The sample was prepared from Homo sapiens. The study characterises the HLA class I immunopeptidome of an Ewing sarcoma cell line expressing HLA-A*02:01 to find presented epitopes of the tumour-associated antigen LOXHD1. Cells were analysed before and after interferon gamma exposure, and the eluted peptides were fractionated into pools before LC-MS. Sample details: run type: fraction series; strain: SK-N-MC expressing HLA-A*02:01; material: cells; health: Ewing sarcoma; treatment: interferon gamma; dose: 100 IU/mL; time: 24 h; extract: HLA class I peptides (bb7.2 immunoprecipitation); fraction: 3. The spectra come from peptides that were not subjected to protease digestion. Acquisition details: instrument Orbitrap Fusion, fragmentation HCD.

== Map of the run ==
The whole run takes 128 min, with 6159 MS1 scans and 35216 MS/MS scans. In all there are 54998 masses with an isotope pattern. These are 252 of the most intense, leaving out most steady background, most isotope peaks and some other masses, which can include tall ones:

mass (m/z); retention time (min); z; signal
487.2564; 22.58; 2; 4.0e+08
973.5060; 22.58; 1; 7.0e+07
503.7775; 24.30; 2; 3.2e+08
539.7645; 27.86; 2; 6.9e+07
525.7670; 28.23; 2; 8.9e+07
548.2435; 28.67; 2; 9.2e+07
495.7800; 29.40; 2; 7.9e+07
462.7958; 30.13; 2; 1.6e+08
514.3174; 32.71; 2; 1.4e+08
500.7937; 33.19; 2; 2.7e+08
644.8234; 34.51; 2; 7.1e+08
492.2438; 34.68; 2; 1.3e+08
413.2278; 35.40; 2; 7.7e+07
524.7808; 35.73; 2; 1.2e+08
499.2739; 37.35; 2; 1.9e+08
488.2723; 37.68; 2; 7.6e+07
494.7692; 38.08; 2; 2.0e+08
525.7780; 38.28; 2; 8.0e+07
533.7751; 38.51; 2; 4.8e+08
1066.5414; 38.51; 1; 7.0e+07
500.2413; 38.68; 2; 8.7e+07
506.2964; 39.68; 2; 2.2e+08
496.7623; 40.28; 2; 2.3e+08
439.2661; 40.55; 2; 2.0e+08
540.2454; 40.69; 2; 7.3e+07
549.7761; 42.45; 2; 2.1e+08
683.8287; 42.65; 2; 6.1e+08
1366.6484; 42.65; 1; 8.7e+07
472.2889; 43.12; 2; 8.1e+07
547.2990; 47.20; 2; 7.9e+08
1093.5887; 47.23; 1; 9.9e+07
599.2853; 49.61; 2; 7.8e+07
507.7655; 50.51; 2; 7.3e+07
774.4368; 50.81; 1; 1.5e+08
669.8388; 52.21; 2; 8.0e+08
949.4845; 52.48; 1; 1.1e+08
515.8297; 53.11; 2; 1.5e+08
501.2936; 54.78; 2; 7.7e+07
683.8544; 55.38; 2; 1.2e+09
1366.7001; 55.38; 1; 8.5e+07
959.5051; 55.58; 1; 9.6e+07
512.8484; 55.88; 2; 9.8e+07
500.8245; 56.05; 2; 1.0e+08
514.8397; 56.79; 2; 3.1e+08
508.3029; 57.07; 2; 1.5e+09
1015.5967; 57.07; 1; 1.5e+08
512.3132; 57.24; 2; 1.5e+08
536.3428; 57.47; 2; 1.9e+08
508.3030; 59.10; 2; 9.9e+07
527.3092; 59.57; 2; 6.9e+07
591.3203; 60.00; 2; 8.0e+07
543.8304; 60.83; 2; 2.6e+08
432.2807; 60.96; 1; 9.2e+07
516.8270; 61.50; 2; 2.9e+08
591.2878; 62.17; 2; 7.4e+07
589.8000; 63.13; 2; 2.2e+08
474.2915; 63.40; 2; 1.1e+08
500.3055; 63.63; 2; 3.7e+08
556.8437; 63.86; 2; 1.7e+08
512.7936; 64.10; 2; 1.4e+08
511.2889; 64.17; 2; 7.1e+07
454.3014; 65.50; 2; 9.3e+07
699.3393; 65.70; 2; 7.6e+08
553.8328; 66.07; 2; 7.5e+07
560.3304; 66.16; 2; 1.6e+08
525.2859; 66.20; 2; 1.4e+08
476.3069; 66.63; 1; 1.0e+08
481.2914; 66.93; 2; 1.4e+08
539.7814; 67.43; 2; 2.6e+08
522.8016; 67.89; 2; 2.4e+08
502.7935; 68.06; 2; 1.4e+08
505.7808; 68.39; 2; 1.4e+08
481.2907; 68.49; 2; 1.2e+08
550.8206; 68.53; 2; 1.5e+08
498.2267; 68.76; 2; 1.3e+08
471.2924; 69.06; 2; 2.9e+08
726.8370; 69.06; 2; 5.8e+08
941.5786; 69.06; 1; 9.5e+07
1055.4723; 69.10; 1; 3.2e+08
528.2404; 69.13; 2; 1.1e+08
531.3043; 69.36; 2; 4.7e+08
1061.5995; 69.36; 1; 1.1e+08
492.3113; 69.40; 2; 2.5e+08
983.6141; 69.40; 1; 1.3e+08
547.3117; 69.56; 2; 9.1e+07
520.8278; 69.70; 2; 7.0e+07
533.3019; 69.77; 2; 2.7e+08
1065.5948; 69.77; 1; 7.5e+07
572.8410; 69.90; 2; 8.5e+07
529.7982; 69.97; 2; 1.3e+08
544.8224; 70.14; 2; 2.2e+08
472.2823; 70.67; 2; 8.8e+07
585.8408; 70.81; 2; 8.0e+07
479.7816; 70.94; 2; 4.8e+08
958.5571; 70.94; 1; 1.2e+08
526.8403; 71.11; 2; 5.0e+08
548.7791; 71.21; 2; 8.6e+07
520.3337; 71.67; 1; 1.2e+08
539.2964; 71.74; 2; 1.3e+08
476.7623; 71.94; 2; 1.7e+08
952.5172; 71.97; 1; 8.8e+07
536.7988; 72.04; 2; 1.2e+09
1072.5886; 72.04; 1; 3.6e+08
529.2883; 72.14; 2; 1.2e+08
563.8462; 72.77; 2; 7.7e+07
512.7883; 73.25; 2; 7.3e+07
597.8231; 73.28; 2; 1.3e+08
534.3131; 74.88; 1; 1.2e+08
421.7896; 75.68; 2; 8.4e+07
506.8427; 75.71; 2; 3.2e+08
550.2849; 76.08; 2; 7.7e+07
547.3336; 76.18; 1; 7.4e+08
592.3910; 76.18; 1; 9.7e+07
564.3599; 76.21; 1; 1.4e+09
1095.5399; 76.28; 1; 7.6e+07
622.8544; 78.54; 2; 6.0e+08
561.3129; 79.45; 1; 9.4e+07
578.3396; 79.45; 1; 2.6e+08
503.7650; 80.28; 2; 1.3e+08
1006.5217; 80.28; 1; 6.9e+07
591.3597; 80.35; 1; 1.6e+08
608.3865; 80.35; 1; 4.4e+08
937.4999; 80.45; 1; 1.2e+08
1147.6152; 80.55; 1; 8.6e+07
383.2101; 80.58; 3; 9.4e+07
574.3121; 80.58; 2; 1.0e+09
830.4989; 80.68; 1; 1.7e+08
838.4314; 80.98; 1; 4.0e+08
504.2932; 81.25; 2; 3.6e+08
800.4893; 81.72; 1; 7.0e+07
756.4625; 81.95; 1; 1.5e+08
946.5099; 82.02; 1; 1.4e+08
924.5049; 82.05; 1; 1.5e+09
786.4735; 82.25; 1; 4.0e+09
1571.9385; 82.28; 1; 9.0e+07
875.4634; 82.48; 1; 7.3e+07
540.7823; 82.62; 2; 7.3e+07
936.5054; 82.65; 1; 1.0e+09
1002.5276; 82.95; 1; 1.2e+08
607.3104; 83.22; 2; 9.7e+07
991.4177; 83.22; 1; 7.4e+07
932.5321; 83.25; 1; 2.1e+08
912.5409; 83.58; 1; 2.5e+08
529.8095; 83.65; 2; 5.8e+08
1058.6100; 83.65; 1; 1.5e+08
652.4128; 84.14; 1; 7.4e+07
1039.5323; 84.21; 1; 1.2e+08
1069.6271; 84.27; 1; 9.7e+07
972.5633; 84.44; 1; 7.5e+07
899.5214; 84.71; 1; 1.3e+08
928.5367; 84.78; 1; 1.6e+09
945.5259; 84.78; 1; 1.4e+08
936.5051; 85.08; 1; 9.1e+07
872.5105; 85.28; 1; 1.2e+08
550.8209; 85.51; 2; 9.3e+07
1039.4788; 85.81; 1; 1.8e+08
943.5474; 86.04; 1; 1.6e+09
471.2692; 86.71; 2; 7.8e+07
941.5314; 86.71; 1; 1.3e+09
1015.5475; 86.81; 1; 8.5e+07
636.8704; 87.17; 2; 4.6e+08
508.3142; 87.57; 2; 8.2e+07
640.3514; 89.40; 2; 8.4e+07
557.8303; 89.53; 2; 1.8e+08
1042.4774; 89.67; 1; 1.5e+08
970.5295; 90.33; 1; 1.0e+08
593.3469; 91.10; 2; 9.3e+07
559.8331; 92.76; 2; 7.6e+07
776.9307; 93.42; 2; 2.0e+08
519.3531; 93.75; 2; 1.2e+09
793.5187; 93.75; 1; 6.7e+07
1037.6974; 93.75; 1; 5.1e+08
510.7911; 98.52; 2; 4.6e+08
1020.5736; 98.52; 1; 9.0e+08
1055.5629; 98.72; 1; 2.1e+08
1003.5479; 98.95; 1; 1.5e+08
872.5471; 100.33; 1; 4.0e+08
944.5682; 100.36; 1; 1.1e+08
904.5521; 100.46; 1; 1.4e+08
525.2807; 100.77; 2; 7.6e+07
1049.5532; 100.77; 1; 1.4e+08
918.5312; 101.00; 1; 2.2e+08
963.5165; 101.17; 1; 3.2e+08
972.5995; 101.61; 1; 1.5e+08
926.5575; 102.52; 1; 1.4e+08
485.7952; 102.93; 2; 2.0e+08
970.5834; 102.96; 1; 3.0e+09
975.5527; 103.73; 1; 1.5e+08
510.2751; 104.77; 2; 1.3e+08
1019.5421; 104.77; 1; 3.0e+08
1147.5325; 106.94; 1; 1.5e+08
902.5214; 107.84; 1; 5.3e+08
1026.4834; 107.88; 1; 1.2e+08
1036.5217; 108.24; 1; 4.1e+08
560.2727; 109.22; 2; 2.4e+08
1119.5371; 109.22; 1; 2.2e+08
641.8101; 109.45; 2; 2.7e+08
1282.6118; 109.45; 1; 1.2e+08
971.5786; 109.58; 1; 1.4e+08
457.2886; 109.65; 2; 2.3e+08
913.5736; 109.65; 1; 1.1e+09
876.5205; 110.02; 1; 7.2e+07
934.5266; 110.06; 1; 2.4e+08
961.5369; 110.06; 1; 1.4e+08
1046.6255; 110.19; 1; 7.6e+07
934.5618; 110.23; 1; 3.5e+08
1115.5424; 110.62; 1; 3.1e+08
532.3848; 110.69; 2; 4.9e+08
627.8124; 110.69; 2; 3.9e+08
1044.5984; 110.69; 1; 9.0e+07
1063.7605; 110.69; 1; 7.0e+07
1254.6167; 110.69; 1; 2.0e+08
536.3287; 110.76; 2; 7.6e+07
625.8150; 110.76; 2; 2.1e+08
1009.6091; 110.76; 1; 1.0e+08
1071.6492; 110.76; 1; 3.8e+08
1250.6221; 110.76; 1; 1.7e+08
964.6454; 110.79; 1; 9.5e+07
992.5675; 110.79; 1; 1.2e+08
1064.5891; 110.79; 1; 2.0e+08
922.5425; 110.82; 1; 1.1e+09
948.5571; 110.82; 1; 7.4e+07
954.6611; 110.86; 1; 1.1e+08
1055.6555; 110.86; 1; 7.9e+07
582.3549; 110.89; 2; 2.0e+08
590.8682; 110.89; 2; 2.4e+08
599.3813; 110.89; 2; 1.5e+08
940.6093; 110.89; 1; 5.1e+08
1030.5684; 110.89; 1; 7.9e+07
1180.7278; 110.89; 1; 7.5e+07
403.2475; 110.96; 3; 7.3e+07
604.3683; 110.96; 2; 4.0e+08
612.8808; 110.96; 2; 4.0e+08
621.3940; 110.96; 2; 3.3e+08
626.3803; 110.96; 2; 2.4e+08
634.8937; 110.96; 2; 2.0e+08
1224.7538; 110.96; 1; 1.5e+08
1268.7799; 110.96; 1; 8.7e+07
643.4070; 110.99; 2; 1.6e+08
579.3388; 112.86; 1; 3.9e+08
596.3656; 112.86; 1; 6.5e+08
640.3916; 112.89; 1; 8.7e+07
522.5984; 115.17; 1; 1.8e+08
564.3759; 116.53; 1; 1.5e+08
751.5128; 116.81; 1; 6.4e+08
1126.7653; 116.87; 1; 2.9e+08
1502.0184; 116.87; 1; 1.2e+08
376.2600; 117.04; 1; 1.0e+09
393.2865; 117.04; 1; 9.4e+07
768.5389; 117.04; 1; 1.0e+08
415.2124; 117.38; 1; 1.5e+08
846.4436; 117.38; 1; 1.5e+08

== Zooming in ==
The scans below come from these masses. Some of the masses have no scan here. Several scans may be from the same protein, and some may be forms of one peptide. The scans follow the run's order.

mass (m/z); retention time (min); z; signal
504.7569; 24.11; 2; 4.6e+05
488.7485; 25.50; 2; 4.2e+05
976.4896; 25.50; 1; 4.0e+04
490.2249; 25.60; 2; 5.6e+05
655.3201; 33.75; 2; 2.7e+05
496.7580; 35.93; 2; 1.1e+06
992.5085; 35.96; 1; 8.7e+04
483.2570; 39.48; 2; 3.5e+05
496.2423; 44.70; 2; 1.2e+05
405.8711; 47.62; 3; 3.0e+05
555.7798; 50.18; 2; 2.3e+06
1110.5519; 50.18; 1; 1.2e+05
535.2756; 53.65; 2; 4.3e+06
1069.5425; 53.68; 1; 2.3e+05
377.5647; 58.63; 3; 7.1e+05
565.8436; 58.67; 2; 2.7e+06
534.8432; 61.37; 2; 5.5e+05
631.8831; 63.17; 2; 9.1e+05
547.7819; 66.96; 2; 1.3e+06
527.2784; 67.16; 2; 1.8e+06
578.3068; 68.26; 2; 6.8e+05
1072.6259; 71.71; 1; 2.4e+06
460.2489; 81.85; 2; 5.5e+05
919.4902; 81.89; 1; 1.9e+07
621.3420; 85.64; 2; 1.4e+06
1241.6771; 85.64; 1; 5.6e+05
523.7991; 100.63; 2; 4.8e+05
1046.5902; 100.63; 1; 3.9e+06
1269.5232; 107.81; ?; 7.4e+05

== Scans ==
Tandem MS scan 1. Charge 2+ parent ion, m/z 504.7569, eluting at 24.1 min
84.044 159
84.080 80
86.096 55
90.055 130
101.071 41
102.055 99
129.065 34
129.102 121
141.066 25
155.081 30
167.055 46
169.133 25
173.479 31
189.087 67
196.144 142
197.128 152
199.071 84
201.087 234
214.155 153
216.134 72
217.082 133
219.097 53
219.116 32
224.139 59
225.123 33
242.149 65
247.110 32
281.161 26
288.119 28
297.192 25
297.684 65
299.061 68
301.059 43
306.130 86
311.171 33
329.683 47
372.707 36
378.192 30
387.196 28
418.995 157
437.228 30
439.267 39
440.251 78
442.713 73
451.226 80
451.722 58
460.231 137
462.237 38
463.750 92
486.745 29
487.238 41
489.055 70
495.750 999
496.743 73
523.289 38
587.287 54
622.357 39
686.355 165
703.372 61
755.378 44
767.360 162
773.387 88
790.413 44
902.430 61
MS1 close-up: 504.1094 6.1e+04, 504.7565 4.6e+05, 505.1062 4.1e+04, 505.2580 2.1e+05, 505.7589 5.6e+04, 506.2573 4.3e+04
Likeliest peptide: QLSKM[Oxidation]VSEA
Conf.: 99%
Protein: Laminin subunit beta-1 (LAMB1, P07942)
Labelled peaks: 84.044 immonium E-H2O; 84.080 immonium K-NH3; 86.096 immonium L/I; 90.055 y1; 101.071 a1; 102.055 immonium E; 189.087 int(SE-CO); 199.071 int(SE-H2O); 201.087 y2-H2O; 214.155 a2; 216.134 int(SK); 217.082 int(SE); 219.097 y2; 219.116 int(M[Oxidation]V-CO); 224.139 b2-H2O; 225.123 b2-NH3; 242.149 b2; 247.110 int(M[Oxidation]V); 288.119 y3-H2O; 306.130 y3; 311.171 b3-H2O; 387.196 b7-NH3^2; 439.267 b4-H2O; 440.251 b4-NH3; 451.226 b8-H2O^2; 451.722 b8-NH3^2; 460.231 b8^2; 462.237 int(SKM[Oxidation]V); 495.750 p-H2O^2; 587.287 b5-NH3; 686.355 b6-NH3; 767.360 y7; 773.387 b7-NH3; 790.413 b7; 902.430 b8-NH3

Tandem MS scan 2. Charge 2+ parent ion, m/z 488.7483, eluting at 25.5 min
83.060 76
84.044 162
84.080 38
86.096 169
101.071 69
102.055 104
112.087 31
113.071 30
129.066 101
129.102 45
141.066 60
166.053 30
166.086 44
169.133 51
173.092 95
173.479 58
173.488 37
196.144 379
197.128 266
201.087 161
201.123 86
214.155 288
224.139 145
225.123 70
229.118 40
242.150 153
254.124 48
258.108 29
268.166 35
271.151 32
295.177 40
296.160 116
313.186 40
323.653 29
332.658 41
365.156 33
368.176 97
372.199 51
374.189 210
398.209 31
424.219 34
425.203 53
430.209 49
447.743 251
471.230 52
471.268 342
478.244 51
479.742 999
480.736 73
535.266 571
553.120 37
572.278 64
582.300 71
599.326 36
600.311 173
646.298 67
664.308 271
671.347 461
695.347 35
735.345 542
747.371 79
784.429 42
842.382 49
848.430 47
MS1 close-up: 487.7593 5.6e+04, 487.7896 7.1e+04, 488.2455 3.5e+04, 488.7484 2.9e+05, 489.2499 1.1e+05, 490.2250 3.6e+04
Likeliest peptide: QLAEGGRM[Oxidation]V
Conf.: 99%
Protein: RNA cytosine C(5)-methyltransferase NSUN2 (NSUN2, Q08J23)
Labelled peaks: 84.044 immonium E-H2O; 86.096 immonium L/I; 101.071 a1; 102.055 immonium E; 112.087 immonium R-NH3; 173.092 int(AE-CO); 201.087 int(AE); 201.123 y2-CH4SO; 214.155 a2; 224.139 b2-H2O; 225.123 b2-NH3; 242.150 b2; 258.108 int(AEG); 271.151 int(GGR); 295.177 b3-H2O; 296.160 b3-NH3; 313.186 b3; 323.653 y6-H2O^2; 332.658 y6^2; 368.176 y7^2; 424.219 b4-H2O; 425.203 b4-NH3; 430.209 b8^2; 471.268 y5-CH4SO; 478.244 y4; 479.742 p-H2O^2; 535.266 y5; 600.311 y6-CH4SO; 646.298 y6-H2O; 664.308 y6; 671.347 y7-CH4SO; 695.347 b7-NH3; 735.345 y7; 784.429 y8-CH4SO; 842.382 b8-NH3; 848.430 y8

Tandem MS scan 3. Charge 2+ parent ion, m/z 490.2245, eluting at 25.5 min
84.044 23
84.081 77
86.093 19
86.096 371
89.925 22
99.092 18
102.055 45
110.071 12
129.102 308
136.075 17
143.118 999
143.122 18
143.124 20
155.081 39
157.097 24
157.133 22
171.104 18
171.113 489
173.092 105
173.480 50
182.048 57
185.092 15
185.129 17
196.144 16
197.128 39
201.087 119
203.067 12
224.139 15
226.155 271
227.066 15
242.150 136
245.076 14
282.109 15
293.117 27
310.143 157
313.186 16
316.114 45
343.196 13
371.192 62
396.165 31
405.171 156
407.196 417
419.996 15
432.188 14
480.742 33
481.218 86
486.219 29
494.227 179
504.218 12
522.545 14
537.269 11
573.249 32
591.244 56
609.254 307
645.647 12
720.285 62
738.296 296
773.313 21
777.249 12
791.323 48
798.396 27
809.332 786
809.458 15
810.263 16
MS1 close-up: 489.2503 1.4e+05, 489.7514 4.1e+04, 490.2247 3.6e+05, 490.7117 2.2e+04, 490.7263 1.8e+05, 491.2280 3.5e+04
Likeliest peptide: LQEDSGLM[Oxidation]A
Conf.: 80%
Protein: EF-hand domain-containing protein D1 (EFHD1, Q9BUP0), if the peptide is right
Labelled peaks: 84.044 immonium E-H2O; 86.096 immonium L/I; 102.055 immonium E; 173.092 y2-CH4SO; 224.139 b2-H2O; 242.150 b2; 343.196 a3; 371.192 b3; 407.196 y4; 481.218 p-H2O^2; 486.219 b4; 494.227 y5; 573.249 b5; 591.244 y6-H2O; 609.254 y6; 720.285 y7-H2O; 738.296 y7

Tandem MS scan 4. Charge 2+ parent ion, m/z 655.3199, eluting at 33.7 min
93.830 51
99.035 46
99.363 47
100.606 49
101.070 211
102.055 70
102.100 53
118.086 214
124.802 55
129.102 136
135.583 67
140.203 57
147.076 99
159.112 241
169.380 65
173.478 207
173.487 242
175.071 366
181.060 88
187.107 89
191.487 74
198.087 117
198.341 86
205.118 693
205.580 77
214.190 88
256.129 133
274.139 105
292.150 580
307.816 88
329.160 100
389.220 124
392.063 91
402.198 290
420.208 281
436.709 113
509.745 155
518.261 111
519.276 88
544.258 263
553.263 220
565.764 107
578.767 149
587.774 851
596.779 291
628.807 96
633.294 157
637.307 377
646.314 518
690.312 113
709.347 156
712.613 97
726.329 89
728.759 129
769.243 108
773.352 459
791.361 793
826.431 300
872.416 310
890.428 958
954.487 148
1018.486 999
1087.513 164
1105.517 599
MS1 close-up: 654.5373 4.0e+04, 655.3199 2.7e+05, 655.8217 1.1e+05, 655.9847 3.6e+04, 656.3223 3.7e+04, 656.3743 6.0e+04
Likeliest peptide: KLM[Oxidation]EDGTVQSSV
Conf.: 99%
Protein: Serine/threonine-protein kinase MRCK alpha (CDC42BPA, Q5VT25)
Labelled peaks: 101.070 immonium Q; 102.055 immonium E; 118.086 y1; 147.076 int(SS-CO); 175.071 int(SS); 187.107 y2-H2O; 205.118 y2; 214.190 a2; 274.139 y3-H2O; 292.150 y3; 389.220 b3; 402.198 y4-H2O; 420.208 y4; 436.709 b8-H2O^2; 509.745 b9^2; 518.261 b4; 519.276 y5; 544.258 b10-H2O^2; 553.263 b10^2; 587.774 b11-H2O^2; 596.779 b11^2; 633.294 b5; 646.314 p-H2O^2; 690.312 b6; 773.352 b7-H2O; 791.361 b7; 826.431 b8-CH4SO; 872.416 b8-H2O; 890.428 b8; 954.487 b9-CH4SO; 1018.486 b9; 1087.513 b10-H2O; 1105.517 b10

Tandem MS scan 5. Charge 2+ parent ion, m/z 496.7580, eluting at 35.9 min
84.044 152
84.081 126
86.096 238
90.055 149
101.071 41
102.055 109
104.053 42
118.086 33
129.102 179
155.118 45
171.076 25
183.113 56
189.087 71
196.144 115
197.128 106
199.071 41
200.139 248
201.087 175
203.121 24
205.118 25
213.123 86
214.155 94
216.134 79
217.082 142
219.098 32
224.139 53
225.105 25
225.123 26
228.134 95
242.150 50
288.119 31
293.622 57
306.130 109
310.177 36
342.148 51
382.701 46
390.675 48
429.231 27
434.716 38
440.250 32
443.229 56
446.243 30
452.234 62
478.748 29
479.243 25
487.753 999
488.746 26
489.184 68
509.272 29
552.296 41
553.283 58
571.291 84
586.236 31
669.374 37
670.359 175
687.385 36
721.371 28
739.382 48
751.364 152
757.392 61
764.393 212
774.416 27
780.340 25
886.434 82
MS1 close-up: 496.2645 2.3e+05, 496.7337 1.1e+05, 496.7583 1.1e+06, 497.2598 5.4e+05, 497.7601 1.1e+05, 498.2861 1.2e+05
Against scan 1, this peptide measures about 16.00 Da lighter. Recurring here: that scan's b2, y1, y2 and y3. Moved by the same mass, divided by the ion's charge: that scan's b7 to 774.416, b8^2 to 452.234, y7 to 751.364.
Likeliest peptide: QLSKMVSEA
Conf.: 99%
Protein: Laminin subunit beta-1 (LAMB1, P07942)
Labelled peaks: 84.044 immonium E-H2O; 84.081 immonium K-NH3; 86.096 immonium L/I; 90.055 y1; 101.071 a1; 102.055 immonium E; 104.053 immonium M; 189.087 int(SE-CO); 199.071 int(SE-H2O); 201.087 y2-H2O; 214.155 a2; 216.134 int(SK); 217.082 int(SE); 219.098 y2; 224.139 b2-H2O; 225.123 b2-NH3; 242.150 b2; 288.119 y3-H2O; 306.130 y3; 440.250 b4-NH3; 443.229 b8-H2O^2; 446.243 int(SKMV); 452.234 b8^2; 487.753 p-H2O^2; 571.291 b5-NH3; 669.374 b6-H2O; 670.359 b6-NH3; 687.385 b6; 751.364 y7; 757.392 b7-NH3; 774.416 b7; 886.434 b8-NH3

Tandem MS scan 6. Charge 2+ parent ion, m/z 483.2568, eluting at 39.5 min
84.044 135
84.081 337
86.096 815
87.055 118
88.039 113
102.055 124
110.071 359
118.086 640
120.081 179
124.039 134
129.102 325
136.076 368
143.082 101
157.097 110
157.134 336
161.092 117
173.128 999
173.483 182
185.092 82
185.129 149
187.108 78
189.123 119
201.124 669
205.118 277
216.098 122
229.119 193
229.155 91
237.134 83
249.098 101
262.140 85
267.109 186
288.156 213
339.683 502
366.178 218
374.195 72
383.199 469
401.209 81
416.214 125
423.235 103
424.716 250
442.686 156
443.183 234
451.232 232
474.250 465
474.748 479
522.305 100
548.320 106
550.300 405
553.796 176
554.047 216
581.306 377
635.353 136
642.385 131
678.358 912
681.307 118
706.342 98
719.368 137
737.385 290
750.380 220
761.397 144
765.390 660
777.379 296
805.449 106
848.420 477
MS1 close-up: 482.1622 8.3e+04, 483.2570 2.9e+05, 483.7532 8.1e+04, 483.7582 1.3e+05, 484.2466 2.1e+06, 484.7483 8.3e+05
Likeliest peptide: SLSPGSRYV
Conf.: 80%
Protein: Laminin subunit beta-1 (LAMB1, P07942), if the peptide is right
Labelled peaks: 86.096 immonium L/I; 118.086 y1; 136.076 immonium Y; 157.097 int(SP-CO); 173.128 a2; 185.092 int(SP); 201.124 b2; 288.156 b3; 339.683 y6^2; 374.195 y7-H2O^2; 383.199 y7^2; 424.716 b8^2; 474.250 p-H2O^2; 474.748 p-NH3^2; 581.306 y5; 678.358 y6; 765.390 y7; 848.420 b8

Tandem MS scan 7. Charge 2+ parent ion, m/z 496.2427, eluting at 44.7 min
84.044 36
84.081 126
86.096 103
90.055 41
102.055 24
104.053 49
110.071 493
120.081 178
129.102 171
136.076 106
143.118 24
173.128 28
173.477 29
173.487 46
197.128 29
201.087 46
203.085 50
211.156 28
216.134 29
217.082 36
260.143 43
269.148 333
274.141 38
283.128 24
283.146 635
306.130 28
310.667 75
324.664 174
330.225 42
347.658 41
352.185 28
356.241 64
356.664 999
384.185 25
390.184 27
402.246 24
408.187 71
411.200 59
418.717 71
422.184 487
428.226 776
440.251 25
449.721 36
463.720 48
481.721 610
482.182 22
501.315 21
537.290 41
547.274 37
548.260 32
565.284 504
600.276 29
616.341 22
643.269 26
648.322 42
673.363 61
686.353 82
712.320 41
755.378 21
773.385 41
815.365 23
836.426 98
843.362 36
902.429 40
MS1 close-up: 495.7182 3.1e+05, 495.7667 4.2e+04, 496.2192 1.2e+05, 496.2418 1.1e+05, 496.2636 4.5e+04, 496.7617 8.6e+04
Against scan 1, the neutral mass is about 17.03 Da lighter. Recurring here: scan 1's y1 and y3. Shifted by that mass: that scan's b7 to 773.385.
Likeliest peptide: [Gln->pyro-Glu]-QLSKM[Oxidation]VSEA
Conf.: 80%
Protein: Laminin subunit beta-1 (LAMB1, P07942), if the peptide is right
Labelled peaks: 84.044 a1; 84.081 immonium K-NH3; 86.096 immonium L/I; 90.055 y1; 102.055 immonium E; 104.053 immonium M; 197.128 a2; 201.087 y2-H2O; 306.130 y3; 352.185 y7-CH4SO^2; 384.185 y7^2; 440.251 b4; 686.353 b6; 755.378 b7-H2O; 773.385 b7; 902.429 b8

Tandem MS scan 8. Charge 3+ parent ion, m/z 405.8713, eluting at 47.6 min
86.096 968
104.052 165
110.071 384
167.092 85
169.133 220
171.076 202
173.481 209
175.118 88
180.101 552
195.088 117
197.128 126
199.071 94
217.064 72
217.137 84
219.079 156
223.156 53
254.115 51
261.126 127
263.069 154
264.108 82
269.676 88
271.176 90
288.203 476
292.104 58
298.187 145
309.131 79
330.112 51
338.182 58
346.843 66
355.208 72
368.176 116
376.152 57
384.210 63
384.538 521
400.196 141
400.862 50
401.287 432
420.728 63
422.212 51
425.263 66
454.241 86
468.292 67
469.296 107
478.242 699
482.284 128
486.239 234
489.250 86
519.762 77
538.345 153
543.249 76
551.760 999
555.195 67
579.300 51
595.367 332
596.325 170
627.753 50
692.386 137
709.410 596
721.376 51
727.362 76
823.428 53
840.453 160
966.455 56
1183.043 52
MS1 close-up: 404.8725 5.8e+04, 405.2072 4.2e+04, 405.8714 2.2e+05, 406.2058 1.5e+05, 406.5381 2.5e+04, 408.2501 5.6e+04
Likeliest peptide: LM[Oxidation]DMNGHIRL
Conf.: 99%
Protein: Serine/threonine-protein kinase MRCK alpha (CDC42BPA, Q5VT25)
Labelled peaks: 86.096 immonium L/I; 104.052 immonium M; 110.071 immonium H; 167.092 int(GH-CO); 195.088 int(GH); 197.128 b2-CH4SO; 261.126 b2; 263.069 int(M[Oxidation]D); 269.676 y4^2; 271.176 y2-NH3; 288.203 y2; 298.187 y5^2; 309.131 int(NGH); 355.208 y6^2; 368.176 y9^3; 376.152 b3; 384.538 p-CH4SO^3; 400.196 p-NH3^3; 401.287 y3; 420.728 y7^2; 422.212 int(NGHI); 478.242 y8^2; 519.762 y9-CH4SO^2; 538.345 y4; 543.249 y9-NH3^2; 551.760 y9^2; 595.367 y5; 692.386 y6-NH3; 709.410 y6; 823.428 y7-NH3; 840.453 y7

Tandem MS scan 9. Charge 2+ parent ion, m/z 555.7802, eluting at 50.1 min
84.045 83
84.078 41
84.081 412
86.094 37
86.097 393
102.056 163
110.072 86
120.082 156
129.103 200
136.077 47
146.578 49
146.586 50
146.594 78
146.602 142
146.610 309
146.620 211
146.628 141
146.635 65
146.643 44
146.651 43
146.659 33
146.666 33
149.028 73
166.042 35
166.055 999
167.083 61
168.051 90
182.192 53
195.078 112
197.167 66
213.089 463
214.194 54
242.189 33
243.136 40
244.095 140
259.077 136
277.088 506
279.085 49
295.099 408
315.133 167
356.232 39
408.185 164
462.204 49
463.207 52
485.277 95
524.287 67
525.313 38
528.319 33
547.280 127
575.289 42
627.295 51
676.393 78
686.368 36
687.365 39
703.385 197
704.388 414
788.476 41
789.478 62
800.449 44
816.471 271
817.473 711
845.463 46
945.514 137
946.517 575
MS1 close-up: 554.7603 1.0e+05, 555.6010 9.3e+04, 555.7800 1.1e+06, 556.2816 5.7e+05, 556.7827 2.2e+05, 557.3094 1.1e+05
Likeliest peptide: KINEAFIEM[Oxidation]
Conf.: 99%
Protein: Matrin-3 (MATR3, P43243)
Labelled peaks: 84.045 immonium E-H2O; 84.081 immonium K-NH3; 86.097 immonium L/I; 102.056 immonium E; 120.082 immonium F; 166.055 y1; 214.194 a2; 242.189 b2; 277.088 y2-H2O; 295.099 y2; 315.133 int(NEA); 356.232 b3; 408.185 y3; 462.204 int(NEAF); 485.277 b4; 703.385 b6; 788.476 a7; 816.471 b7; 945.514 b8

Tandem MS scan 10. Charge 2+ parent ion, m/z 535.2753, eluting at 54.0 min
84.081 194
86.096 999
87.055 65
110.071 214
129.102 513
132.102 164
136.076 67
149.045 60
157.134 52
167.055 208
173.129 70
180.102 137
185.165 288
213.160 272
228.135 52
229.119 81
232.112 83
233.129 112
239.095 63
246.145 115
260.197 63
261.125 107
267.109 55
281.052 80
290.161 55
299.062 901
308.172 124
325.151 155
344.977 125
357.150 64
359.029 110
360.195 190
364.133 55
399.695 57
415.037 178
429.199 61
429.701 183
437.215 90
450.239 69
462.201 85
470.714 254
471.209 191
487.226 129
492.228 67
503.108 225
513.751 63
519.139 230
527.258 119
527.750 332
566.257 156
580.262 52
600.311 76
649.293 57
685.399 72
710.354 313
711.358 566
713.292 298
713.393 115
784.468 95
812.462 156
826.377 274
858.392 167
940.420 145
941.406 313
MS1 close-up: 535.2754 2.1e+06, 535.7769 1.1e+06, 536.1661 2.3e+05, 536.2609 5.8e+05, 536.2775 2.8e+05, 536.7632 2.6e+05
Likeliest peptide: VLM[Oxidation]PYCKSL
Conf.: 99%
Protein: Laminin subunit beta-1 (LAMB1, P07942)
Labelled peaks: 84.081 immonium K-NH3; 86.096 immonium L/I; 132.102 y1; 136.076 immonium Y; 185.165 a2; 213.160 b2; 360.195 b3; 364.133 int(PYC); 429.199 y7^2; 450.239 y4; 492.228 int(PYCK); 710.354 y6
Further peaks fit a co-eluting peptide: GLHEEM[Oxidation]LNL (2+, m/z 536.26): 246.145 y2; 308.172 b3; 437.215 b4; 566.257 b5; 713.292 b6; 826.377 b7; 940.420 b8

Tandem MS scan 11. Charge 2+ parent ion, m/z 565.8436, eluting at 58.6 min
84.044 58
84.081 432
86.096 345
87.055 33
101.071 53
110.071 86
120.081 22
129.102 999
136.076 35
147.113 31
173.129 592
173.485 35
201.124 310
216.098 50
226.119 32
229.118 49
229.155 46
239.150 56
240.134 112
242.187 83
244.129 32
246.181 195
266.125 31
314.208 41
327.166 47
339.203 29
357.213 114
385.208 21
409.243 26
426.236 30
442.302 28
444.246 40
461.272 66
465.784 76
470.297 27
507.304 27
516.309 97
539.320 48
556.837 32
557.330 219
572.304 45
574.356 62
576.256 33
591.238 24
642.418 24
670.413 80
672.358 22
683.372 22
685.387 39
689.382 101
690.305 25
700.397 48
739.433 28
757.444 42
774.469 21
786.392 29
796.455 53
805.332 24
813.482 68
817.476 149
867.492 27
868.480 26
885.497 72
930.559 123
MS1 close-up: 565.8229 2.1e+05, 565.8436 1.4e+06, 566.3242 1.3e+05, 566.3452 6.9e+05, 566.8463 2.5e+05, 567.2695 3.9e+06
Likeliest peptide: SLLKDISQKV
Conf.: 99%
Protein: Laminin subunit beta-1 (LAMB1, P07942)
Labelled peaks: 84.044 immonium Q-NH3; 84.081 immonium K-NH3; 86.096 immonium L/I; 101.071 immonium Q; 173.129 a2; 201.124 b2; 216.098 int(SQ); 229.118 int(DI); 229.155 y2-NH3; 242.187 int(LK); 244.129 int(KD); 246.181 y2; 314.208 b3; 357.213 y3-NH3; 409.243 y7^2; 442.302 b4; 444.246 y4-NH3; 461.272 y4; 465.784 y8^2; 470.297 int(LLKD); 507.304 b9^2; 539.320 b5-H2O; 556.837 p-H2O^2; 557.330 b5; 574.356 y5; 642.418 a6; 670.413 b6; 672.358 y6-NH3; 689.382 y6; 739.433 b7-H2O; 757.444 b7; 817.476 y7; 867.492 b8-H2O; 868.480 b8-NH3; 885.497 b8; 930.559 y8

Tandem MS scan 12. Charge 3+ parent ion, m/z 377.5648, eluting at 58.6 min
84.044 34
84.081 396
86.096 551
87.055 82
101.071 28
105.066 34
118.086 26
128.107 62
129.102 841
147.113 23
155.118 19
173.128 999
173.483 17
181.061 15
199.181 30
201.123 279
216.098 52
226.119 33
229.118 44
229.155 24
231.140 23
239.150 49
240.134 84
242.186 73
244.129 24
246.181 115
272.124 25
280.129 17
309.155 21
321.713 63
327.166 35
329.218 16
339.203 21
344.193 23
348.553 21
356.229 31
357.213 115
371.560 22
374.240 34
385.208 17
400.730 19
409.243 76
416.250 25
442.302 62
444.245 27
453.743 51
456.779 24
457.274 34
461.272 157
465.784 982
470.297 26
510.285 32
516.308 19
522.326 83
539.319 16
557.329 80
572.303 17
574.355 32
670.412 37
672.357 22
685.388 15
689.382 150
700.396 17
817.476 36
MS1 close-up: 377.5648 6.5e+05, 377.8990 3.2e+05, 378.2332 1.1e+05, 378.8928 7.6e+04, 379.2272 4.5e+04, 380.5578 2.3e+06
Same neutral mass as scan 11, at another charge and at about the same time. The peaks in common include scan 11's b6, y2, y4, y5, y6, y7, y7^2 and y8^2.
Likeliest peptide: SLLKDISQKV
Conf.: 99%
Protein: Laminin subunit beta-1 (LAMB1, P07942)
Labelled peaks: 84.044 immonium Q-NH3; 84.081 immonium K-NH3; 86.096 immonium L/I; 101.071 immonium Q; 118.086 y1; 173.128 a2; 201.123 b2; 216.098 int(SQ); 229.118 int(DI); 229.155 y2-NH3; 231.140 y4^2; 242.186 int(LK); 244.129 int(KD); 246.181 y2; 344.193 int(SQK); 348.553 y9^3; 356.229 y3-H2O; 357.213 y3-NH3; 371.560 p-H2O^3; 374.240 y3; 400.730 y7-NH3^2; 409.243 y7^2; 442.302 b4; 444.245 y4-NH3; 456.779 y8-H2O^2; 457.274 y8-NH3^2; 461.272 y4; 465.784 y8^2; 470.297 int(LLKD); 522.326 y9^2; 539.319 b5-H2O; 557.329 b5; 574.355 y5; 670.412 b6; 672.357 y6-NH3; 689.382 y6; 817.476 y7

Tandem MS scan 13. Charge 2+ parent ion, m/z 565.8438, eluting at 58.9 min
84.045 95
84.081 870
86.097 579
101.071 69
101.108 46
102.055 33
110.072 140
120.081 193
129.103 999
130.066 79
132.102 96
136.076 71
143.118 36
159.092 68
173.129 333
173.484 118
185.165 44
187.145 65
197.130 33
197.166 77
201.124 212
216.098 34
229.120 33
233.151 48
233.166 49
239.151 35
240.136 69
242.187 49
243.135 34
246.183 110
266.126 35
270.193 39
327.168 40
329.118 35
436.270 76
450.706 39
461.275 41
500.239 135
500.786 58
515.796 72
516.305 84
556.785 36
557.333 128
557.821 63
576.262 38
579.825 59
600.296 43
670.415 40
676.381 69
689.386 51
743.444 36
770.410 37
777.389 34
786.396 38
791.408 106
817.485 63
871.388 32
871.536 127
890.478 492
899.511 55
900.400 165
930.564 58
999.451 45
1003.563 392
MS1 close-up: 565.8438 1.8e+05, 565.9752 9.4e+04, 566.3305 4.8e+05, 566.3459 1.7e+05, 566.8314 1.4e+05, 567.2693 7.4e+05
Same precursor as scan 11 and at about the same time. The peaks in common include scan 11's b2, b5, b6, y2, y4, y6, y7 and y8.
Likeliest peptide: SLLKDISQKV
Conf.: 99%
Protein: Laminin subunit beta-1 (LAMB1, P07942)
Labelled peaks: 84.045 immonium Q-NH3; 84.081 immonium K-NH3; 86.097 immonium L/I; 101.071 immonium Q; 101.108 immonium K; 173.129 a2; 201.124 b2; 246.183 y2; 461.275 y4; 557.333 b5; 670.415 b6; 689.386 y6; 817.485 y7; 930.564 y8
Further peaks fit a co-eluting peptide: KLVDRTWTL (2+, m/z 566.33): 132.102 y1; 233.151 y2; 242.187 b2; 676.381 y5; 791.408 y6; 890.478 y7; 899.511 b7; 1003.563 y8

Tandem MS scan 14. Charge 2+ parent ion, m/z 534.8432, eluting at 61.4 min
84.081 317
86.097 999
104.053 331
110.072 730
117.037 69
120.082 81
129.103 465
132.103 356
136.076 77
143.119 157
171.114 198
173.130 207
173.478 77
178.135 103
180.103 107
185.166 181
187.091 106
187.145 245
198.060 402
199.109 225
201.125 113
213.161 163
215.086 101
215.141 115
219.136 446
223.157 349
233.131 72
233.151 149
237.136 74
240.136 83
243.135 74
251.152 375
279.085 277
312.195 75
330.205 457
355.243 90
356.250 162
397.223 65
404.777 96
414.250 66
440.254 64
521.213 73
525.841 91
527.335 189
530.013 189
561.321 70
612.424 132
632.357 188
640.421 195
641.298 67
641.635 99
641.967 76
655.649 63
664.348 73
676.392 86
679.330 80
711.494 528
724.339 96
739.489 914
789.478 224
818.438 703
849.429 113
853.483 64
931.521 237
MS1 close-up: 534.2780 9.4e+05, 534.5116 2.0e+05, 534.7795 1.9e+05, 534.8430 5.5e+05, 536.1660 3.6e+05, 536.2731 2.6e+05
Likeliest peptide: RLKELVPTL
Conf.: 99%
Protein: DNA-binding protein inhibitor ID-1 (ID1, P41134)
Labelled peaks: 84.081 immonium K-NH3; 86.097 immonium L/I; 132.103 y1; 215.141 y2-H2O; 233.151 y2; 312.195 y3-H2O; 330.205 y3; 525.841 p-H2O^2; 527.335 b4; 612.424 a5; 640.421 b5; 711.494 a6; 739.489 b6

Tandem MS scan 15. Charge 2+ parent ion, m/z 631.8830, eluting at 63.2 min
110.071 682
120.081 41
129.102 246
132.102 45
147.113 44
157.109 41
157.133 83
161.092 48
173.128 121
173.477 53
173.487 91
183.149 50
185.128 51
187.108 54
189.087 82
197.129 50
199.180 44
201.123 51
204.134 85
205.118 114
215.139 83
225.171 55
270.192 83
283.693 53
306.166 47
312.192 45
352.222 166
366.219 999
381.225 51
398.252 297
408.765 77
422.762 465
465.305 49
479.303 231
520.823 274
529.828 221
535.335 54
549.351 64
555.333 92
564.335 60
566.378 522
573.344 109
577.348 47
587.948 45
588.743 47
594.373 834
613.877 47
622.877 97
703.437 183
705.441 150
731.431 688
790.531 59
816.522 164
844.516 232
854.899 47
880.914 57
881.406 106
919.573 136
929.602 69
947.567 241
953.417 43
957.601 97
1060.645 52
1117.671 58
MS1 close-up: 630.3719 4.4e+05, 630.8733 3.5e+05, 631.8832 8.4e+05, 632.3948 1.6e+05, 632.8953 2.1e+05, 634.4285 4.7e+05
Likeliest peptide: RIQPVHILTSV
Conf.: 99%
Protein: Histone-lysine N-methyltransferase EZH2 (EZH2, Q15910)
Labelled peaks: 110.071 immonium H; 161.092 int(TS-CO); 187.108 y2-H2O; 189.087 int(TS); 197.129 int(PV); 205.118 y2; 215.139 int(LT); 270.192 b2; 306.166 y3; 366.219 b6^2; 381.225 b3-NH3; 398.252 b3; 422.762 b7^2; 479.303 b8^2; 520.823 b9-H2O^2; 529.828 b9^2; 564.335 b10-H2O^2; 566.378 a5; 573.344 b10^2; 577.348 b5-NH3; 594.373 b5; 622.877 p-H2O^2; 703.437 a6; 731.431 b6; 816.522 a7; 844.516 b7; 929.602 a8; 957.601 b8

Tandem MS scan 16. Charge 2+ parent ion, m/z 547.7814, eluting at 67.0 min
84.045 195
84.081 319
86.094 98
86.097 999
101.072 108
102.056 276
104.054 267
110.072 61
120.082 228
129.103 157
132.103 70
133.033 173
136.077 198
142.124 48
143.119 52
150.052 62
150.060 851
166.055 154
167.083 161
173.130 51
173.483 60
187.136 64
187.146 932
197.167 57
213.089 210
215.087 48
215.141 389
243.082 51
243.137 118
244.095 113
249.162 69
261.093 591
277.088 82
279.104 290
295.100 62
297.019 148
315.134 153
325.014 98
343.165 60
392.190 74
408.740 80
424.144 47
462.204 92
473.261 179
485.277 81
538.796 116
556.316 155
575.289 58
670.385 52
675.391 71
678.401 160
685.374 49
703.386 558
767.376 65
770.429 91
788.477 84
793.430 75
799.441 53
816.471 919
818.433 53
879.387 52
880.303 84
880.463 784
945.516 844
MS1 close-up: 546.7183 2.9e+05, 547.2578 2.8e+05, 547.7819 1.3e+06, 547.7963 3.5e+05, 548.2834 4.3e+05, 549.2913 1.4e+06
Compared with scan 9, the neutral mass is about 16.00 Da lighter. Recurring here: that scan's b4, b6, b7 and b8. Shifted by that mass: scan 9's y1 to 150.060, y2 to 279.104, y3 to 392.190.
Likeliest peptide: KINEAFIEM
Conf.: 99%
Protein: Matrin-3 (MATR3, P43243)
Labelled peaks: 84.045 immonium E-H2O; 84.081 immonium K-NH3; 86.097 immonium L/I; 102.056 immonium E; 104.054 immonium M; 120.082 immonium F; 150.060 y1; 215.141 int(IE-CO); 243.137 int(IE); 244.095 int(NE); 261.093 y2-H2O; 279.104 y2; 315.134 int(NEA); 392.190 y3; 408.740 b7^2; 462.204 int(NEAF); 473.261 b8^2; 485.277 b4; 556.316 b5; 675.391 a6; 685.374 b6-H2O; 703.386 b6; 788.477 a7; 799.441 b7-NH3; 816.471 b7; 945.516 b8

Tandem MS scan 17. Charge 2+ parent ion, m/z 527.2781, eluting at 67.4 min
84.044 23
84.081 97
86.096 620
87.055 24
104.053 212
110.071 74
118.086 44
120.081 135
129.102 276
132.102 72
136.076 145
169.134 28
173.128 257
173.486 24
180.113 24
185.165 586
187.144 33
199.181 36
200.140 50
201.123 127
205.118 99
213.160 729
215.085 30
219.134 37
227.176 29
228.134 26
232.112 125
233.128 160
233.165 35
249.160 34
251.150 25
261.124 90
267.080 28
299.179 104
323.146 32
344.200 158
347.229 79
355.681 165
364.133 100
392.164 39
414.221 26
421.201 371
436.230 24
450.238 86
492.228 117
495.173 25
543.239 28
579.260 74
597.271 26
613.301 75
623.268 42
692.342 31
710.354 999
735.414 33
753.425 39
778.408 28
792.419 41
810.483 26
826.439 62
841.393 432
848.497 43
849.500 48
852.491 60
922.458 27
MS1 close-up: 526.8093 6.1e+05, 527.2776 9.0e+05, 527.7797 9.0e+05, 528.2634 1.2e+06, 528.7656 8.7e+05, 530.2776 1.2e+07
Relative to scan 10, this peptide measures about 15.99 Da lighter. Recurring here: scan 10's b2, y1, y4 and y6. Moved by the same mass, divided by the ion's charge: scan 10's b3 to 344.200, y7^2 to 421.201.
Likeliest peptide: VLMPYCKSL
Conf.: 99%
Protein: Laminin subunit beta-1 (LAMB1, P07942)
Labelled peaks: 84.081 immonium K-NH3; 86.096 immonium L/I; 104.053 immonium M; 132.102 y1; 136.076 immonium Y; 185.165 a2; 201.123 y2-H2O; 213.160 b2; 219.134 y2; 232.112 int(CK); 233.128 int(PY-CO); 261.124 int(PY); 267.080 int(YC); 344.200 b3; 347.229 y3; 355.681 y6^2; 364.133 int(PYC); 392.164 int(MPY); 421.201 y7^2; 450.238 y4; 492.228 int(PYCK); 495.173 int(MPYC); 579.260 int(PYCKS); 613.301 y5; 692.342 y6-H2O; 710.354 y6; 841.393 y7; 922.458 b8

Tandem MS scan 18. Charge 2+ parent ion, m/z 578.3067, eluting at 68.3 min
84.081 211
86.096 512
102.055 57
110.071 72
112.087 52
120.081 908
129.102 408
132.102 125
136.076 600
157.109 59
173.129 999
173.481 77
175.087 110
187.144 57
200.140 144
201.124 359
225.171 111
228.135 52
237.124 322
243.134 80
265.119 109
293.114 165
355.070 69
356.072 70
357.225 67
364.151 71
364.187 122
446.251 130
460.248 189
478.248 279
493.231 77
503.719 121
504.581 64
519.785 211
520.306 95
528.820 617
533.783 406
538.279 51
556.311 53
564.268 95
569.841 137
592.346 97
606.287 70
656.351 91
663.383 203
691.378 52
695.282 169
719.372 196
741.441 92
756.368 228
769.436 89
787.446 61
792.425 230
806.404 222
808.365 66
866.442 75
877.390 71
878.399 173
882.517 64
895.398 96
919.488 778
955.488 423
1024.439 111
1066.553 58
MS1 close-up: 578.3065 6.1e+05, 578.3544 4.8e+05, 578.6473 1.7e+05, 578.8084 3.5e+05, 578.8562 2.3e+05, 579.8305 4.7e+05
Likeliest peptide: SLYEAKNLFA
Conf.: 99%
Protein: Rab11 family-interacting protein 4 (RAB11FIP4, Q86YS3)
Labelled peaks: 84.081 immonium K-NH3; 86.096 immonium L/I; 102.055 immonium E; 120.081 immonium F; 136.076 immonium Y; 173.129 a2; 200.140 int(AK); 201.124 b2; 228.135 int(NL); 237.124 y2; 265.119 int(YE-CO); 293.114 int(YE); 364.151 int(YEA); 364.187 b3; 460.248 b8^2; 478.248 y8^2; 493.231 b4; 533.783 b9^2; 564.268 b5; 592.346 y5; 663.383 y6; 792.425 y7; 806.404 b7; 919.488 b8; 955.488 y8; 1066.553 b9

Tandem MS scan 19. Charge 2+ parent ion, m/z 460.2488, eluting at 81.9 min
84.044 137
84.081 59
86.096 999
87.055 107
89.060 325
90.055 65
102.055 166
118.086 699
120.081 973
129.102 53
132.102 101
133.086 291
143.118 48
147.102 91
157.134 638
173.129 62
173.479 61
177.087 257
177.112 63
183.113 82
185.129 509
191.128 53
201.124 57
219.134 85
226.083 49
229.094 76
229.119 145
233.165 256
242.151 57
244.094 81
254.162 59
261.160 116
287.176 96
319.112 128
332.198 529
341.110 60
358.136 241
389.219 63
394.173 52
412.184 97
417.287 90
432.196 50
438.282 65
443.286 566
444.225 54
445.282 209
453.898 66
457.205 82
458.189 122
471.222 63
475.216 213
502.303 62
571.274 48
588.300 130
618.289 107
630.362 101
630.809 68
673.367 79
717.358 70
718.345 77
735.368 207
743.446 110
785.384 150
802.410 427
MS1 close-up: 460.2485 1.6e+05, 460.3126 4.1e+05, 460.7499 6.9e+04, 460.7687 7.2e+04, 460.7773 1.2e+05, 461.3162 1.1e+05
Likeliest peptide: ALFLGGNEV
Conf.: 99%
Protein: Erythroid differentiation-related factor 1 (EDRF1, Q3B7T1)
Labelled peaks: 84.044 immonium E-H2O; 86.096 immonium L/I; 87.055 immonium N; 102.055 immonium E; 118.086 y1; 120.081 immonium F; 157.134 a2; 185.129 b2; 226.083 int(NE-H2O); 229.094 int(GGN); 229.119 y2-H2O; 233.165 int(LF-CO); 244.094 int(NE); 261.160 int(LF); 332.198 b3; 358.136 int(GGNE); 417.287 a4; 445.282 b4; 457.205 y5-H2O; 458.189 y5-NH3; 475.216 y5; 502.303 b5; 571.274 y6-NH3; 588.300 y6; 673.367 b7; 717.358 y7-H2O; 718.345 y7-NH3; 735.368 y7; 785.384 b8-NH3; 802.410 b8

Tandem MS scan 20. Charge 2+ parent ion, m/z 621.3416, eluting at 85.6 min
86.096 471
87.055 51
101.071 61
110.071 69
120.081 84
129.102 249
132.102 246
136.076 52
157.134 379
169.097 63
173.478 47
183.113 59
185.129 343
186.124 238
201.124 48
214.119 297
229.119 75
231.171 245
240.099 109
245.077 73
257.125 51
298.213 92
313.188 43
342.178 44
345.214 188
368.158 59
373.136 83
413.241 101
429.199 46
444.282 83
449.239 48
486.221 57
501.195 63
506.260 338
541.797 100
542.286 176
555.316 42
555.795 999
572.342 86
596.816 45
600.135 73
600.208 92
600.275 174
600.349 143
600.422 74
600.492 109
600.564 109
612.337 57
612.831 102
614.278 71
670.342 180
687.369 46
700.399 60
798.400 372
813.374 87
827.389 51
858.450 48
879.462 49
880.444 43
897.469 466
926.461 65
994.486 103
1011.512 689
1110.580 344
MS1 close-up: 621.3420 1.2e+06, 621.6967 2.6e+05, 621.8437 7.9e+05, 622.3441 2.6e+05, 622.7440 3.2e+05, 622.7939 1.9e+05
Likeliest peptide: ALLDEQQVNVL
Conf.: 99%
Protein: DNA-binding protein inhibitor ID-1 (ID1, P41134)
Labelled peaks: 86.096 immonium L/I; 87.055 immonium N; 101.071 immonium Q; 132.102 y1; 157.134 a2; 185.129 b2; 186.124 int(VN-CO); 201.124 int(LD-CO); 214.119 int(VN); 229.119 int(LD); 231.171 y2; 245.077 int(DE); 257.125 int(QQ); 298.213 b3; 313.188 int(VNV); 342.178 int(QVN); 345.214 y3; 373.136 int(DEQ); 413.241 b4; 444.282 y4; 486.221 int(LDEQ); 501.195 int(DEQQ); 542.286 b5; 555.316 y5-NH3; 572.342 y5; 612.337 p-H2O^2; 612.831 p-NH3^2; 670.342 b6; 700.399 y6; 798.400 b7; 879.462 b8-H2O; 880.444 b8-NH3; 897.469 b8; 926.461 y8-H2O; 994.486 b9-NH3; 1011.512 b9; 1110.580 b10

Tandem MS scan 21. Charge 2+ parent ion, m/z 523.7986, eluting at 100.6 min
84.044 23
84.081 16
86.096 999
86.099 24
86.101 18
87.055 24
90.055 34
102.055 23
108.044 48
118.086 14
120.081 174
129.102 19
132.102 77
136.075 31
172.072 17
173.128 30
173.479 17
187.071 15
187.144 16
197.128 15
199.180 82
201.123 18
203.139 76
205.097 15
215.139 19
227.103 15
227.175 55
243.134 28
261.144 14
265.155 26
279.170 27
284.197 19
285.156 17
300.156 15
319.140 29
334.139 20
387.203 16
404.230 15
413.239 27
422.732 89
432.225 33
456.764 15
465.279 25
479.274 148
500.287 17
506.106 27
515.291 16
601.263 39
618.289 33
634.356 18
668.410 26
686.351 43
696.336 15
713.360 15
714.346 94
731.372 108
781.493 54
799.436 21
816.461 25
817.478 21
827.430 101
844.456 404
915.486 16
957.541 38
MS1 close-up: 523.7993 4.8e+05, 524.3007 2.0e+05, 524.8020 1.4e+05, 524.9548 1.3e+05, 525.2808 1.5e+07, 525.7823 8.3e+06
Likeliest peptide: ILGEFGNLIA
Conf.: 99%
Protein: AP-2 complex subunit alpha-2 (AP2A2, O94973) (or a close relative)
Labelled peaks: 84.044 immonium E-H2O; 86.096 immonium L/I; 87.055 immonium N; 90.055 y1; 102.055 immonium E; 120.081 immonium F; 172.072 int(GN); 187.071 int(GE); 199.180 a2; 203.139 y2; 205.097 int(FG); 227.175 b2; 284.197 b3; 285.156 int(GNL); 300.156 int(LGE); 319.140 int(FGN); 334.139 int(GEF); 413.239 b4; 432.225 int(FGNL); 634.356 y6; 713.360 b7-H2O; 714.346 b7-NH3; 731.372 b7; 816.461 a8; 827.430 b8-NH3; 844.456 b8; 915.486 y9-H2O; 957.541 b9

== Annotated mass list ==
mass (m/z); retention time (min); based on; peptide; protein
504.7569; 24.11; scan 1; QLSKM[Oxidation]VSEA; LAMB1
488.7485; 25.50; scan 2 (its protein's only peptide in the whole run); QLAEGGRM[Oxidation]V; NSUN2 (rests on one peptide)
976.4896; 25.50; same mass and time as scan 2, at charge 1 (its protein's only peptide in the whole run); QLAEGGRM[Oxidation]V; NSUN2 (rests on one peptide)
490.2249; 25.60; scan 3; LQEDSGLM[Oxidation]A (uncertain); EFHD1, if the peptide is right
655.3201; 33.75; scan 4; KLM[Oxidation]EDGTVQSSV; CDC42BPA
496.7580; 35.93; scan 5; QLSKMVSEA; LAMB1
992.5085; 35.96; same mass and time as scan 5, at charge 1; QLSKMVSEA; LAMB1
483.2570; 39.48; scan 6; SLSPGSRYV (uncertain); LAMB1, if the peptide is right
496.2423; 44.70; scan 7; [Gln->pyro-Glu]-QLSKM[Oxidation]VSEA (uncertain); LAMB1, if the peptide is right
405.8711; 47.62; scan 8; LM[Oxidation]DMNGHIRL; CDC42BPA
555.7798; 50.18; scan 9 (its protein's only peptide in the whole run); KINEAFIEM[Oxidation]; MATR3 (rests on one peptide)
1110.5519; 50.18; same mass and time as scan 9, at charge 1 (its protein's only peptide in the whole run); KINEAFIEM[Oxidation]; MATR3 (rests on one peptide)
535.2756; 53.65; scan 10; VLM[Oxidation]PYCKSL; LAMB1
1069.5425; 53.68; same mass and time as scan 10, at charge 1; VLM[Oxidation]PYCKSL; LAMB1
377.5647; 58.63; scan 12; SLLKDISQKV; LAMB1
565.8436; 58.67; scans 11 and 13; SLLKDISQKV; LAMB1
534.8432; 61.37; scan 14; RLKELVPTL; ID1
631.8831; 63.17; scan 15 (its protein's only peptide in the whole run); RIQPVHILTSV; EZH2 (rests on one peptide)
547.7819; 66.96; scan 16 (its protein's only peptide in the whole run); KINEAFIEM; MATR3 (rests on one peptide)
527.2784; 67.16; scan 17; VLMPYCKSL; LAMB1
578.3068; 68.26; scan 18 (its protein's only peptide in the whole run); SLYEAKNLFA; RAB11FIP4 (rests on one peptide)
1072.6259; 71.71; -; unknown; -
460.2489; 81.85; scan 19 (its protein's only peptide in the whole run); ALFLGGNEV; EDRF1 (rests on one peptide)
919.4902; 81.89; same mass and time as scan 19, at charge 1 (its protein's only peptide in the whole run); ALFLGGNEV; EDRF1 (rests on one peptide)
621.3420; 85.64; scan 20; ALLDEQQVNVL; ID1
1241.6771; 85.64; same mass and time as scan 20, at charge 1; ALLDEQQVNVL; ID1
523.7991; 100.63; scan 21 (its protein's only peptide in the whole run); ILGEFGNLIA; AP2A2 (or a close relative) (rests on one peptide)
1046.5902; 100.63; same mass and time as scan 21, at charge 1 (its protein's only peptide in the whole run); ILGEFGNLIA; AP2A2 (or a close relative) (rests on one peptide)
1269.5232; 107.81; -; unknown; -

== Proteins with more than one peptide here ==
- Scans 1, 5, 10, 11, 12, 13 and 17: 3 peptides of Laminin subunit beta-1 (LAMB1, P07942). These scans cover residues 705-713, 1460-1468 and 1770-1779 of its 1786 residues. Scans 6 and 7 may belong here too.
- Scans 4 and 8: 2 peptides of Serine/threonine-protein kinase MRCK alpha (CDC42BPA, Q5VT25). These scans cover residues 208-217 and 225-236 of its 1732 residues.
- Scans 14 and 20: 2 peptides of DNA-binding protein inhibitor ID-1 (ID1, P41134). These scans cover residues 55-65 and 75-83 of its 155 residues.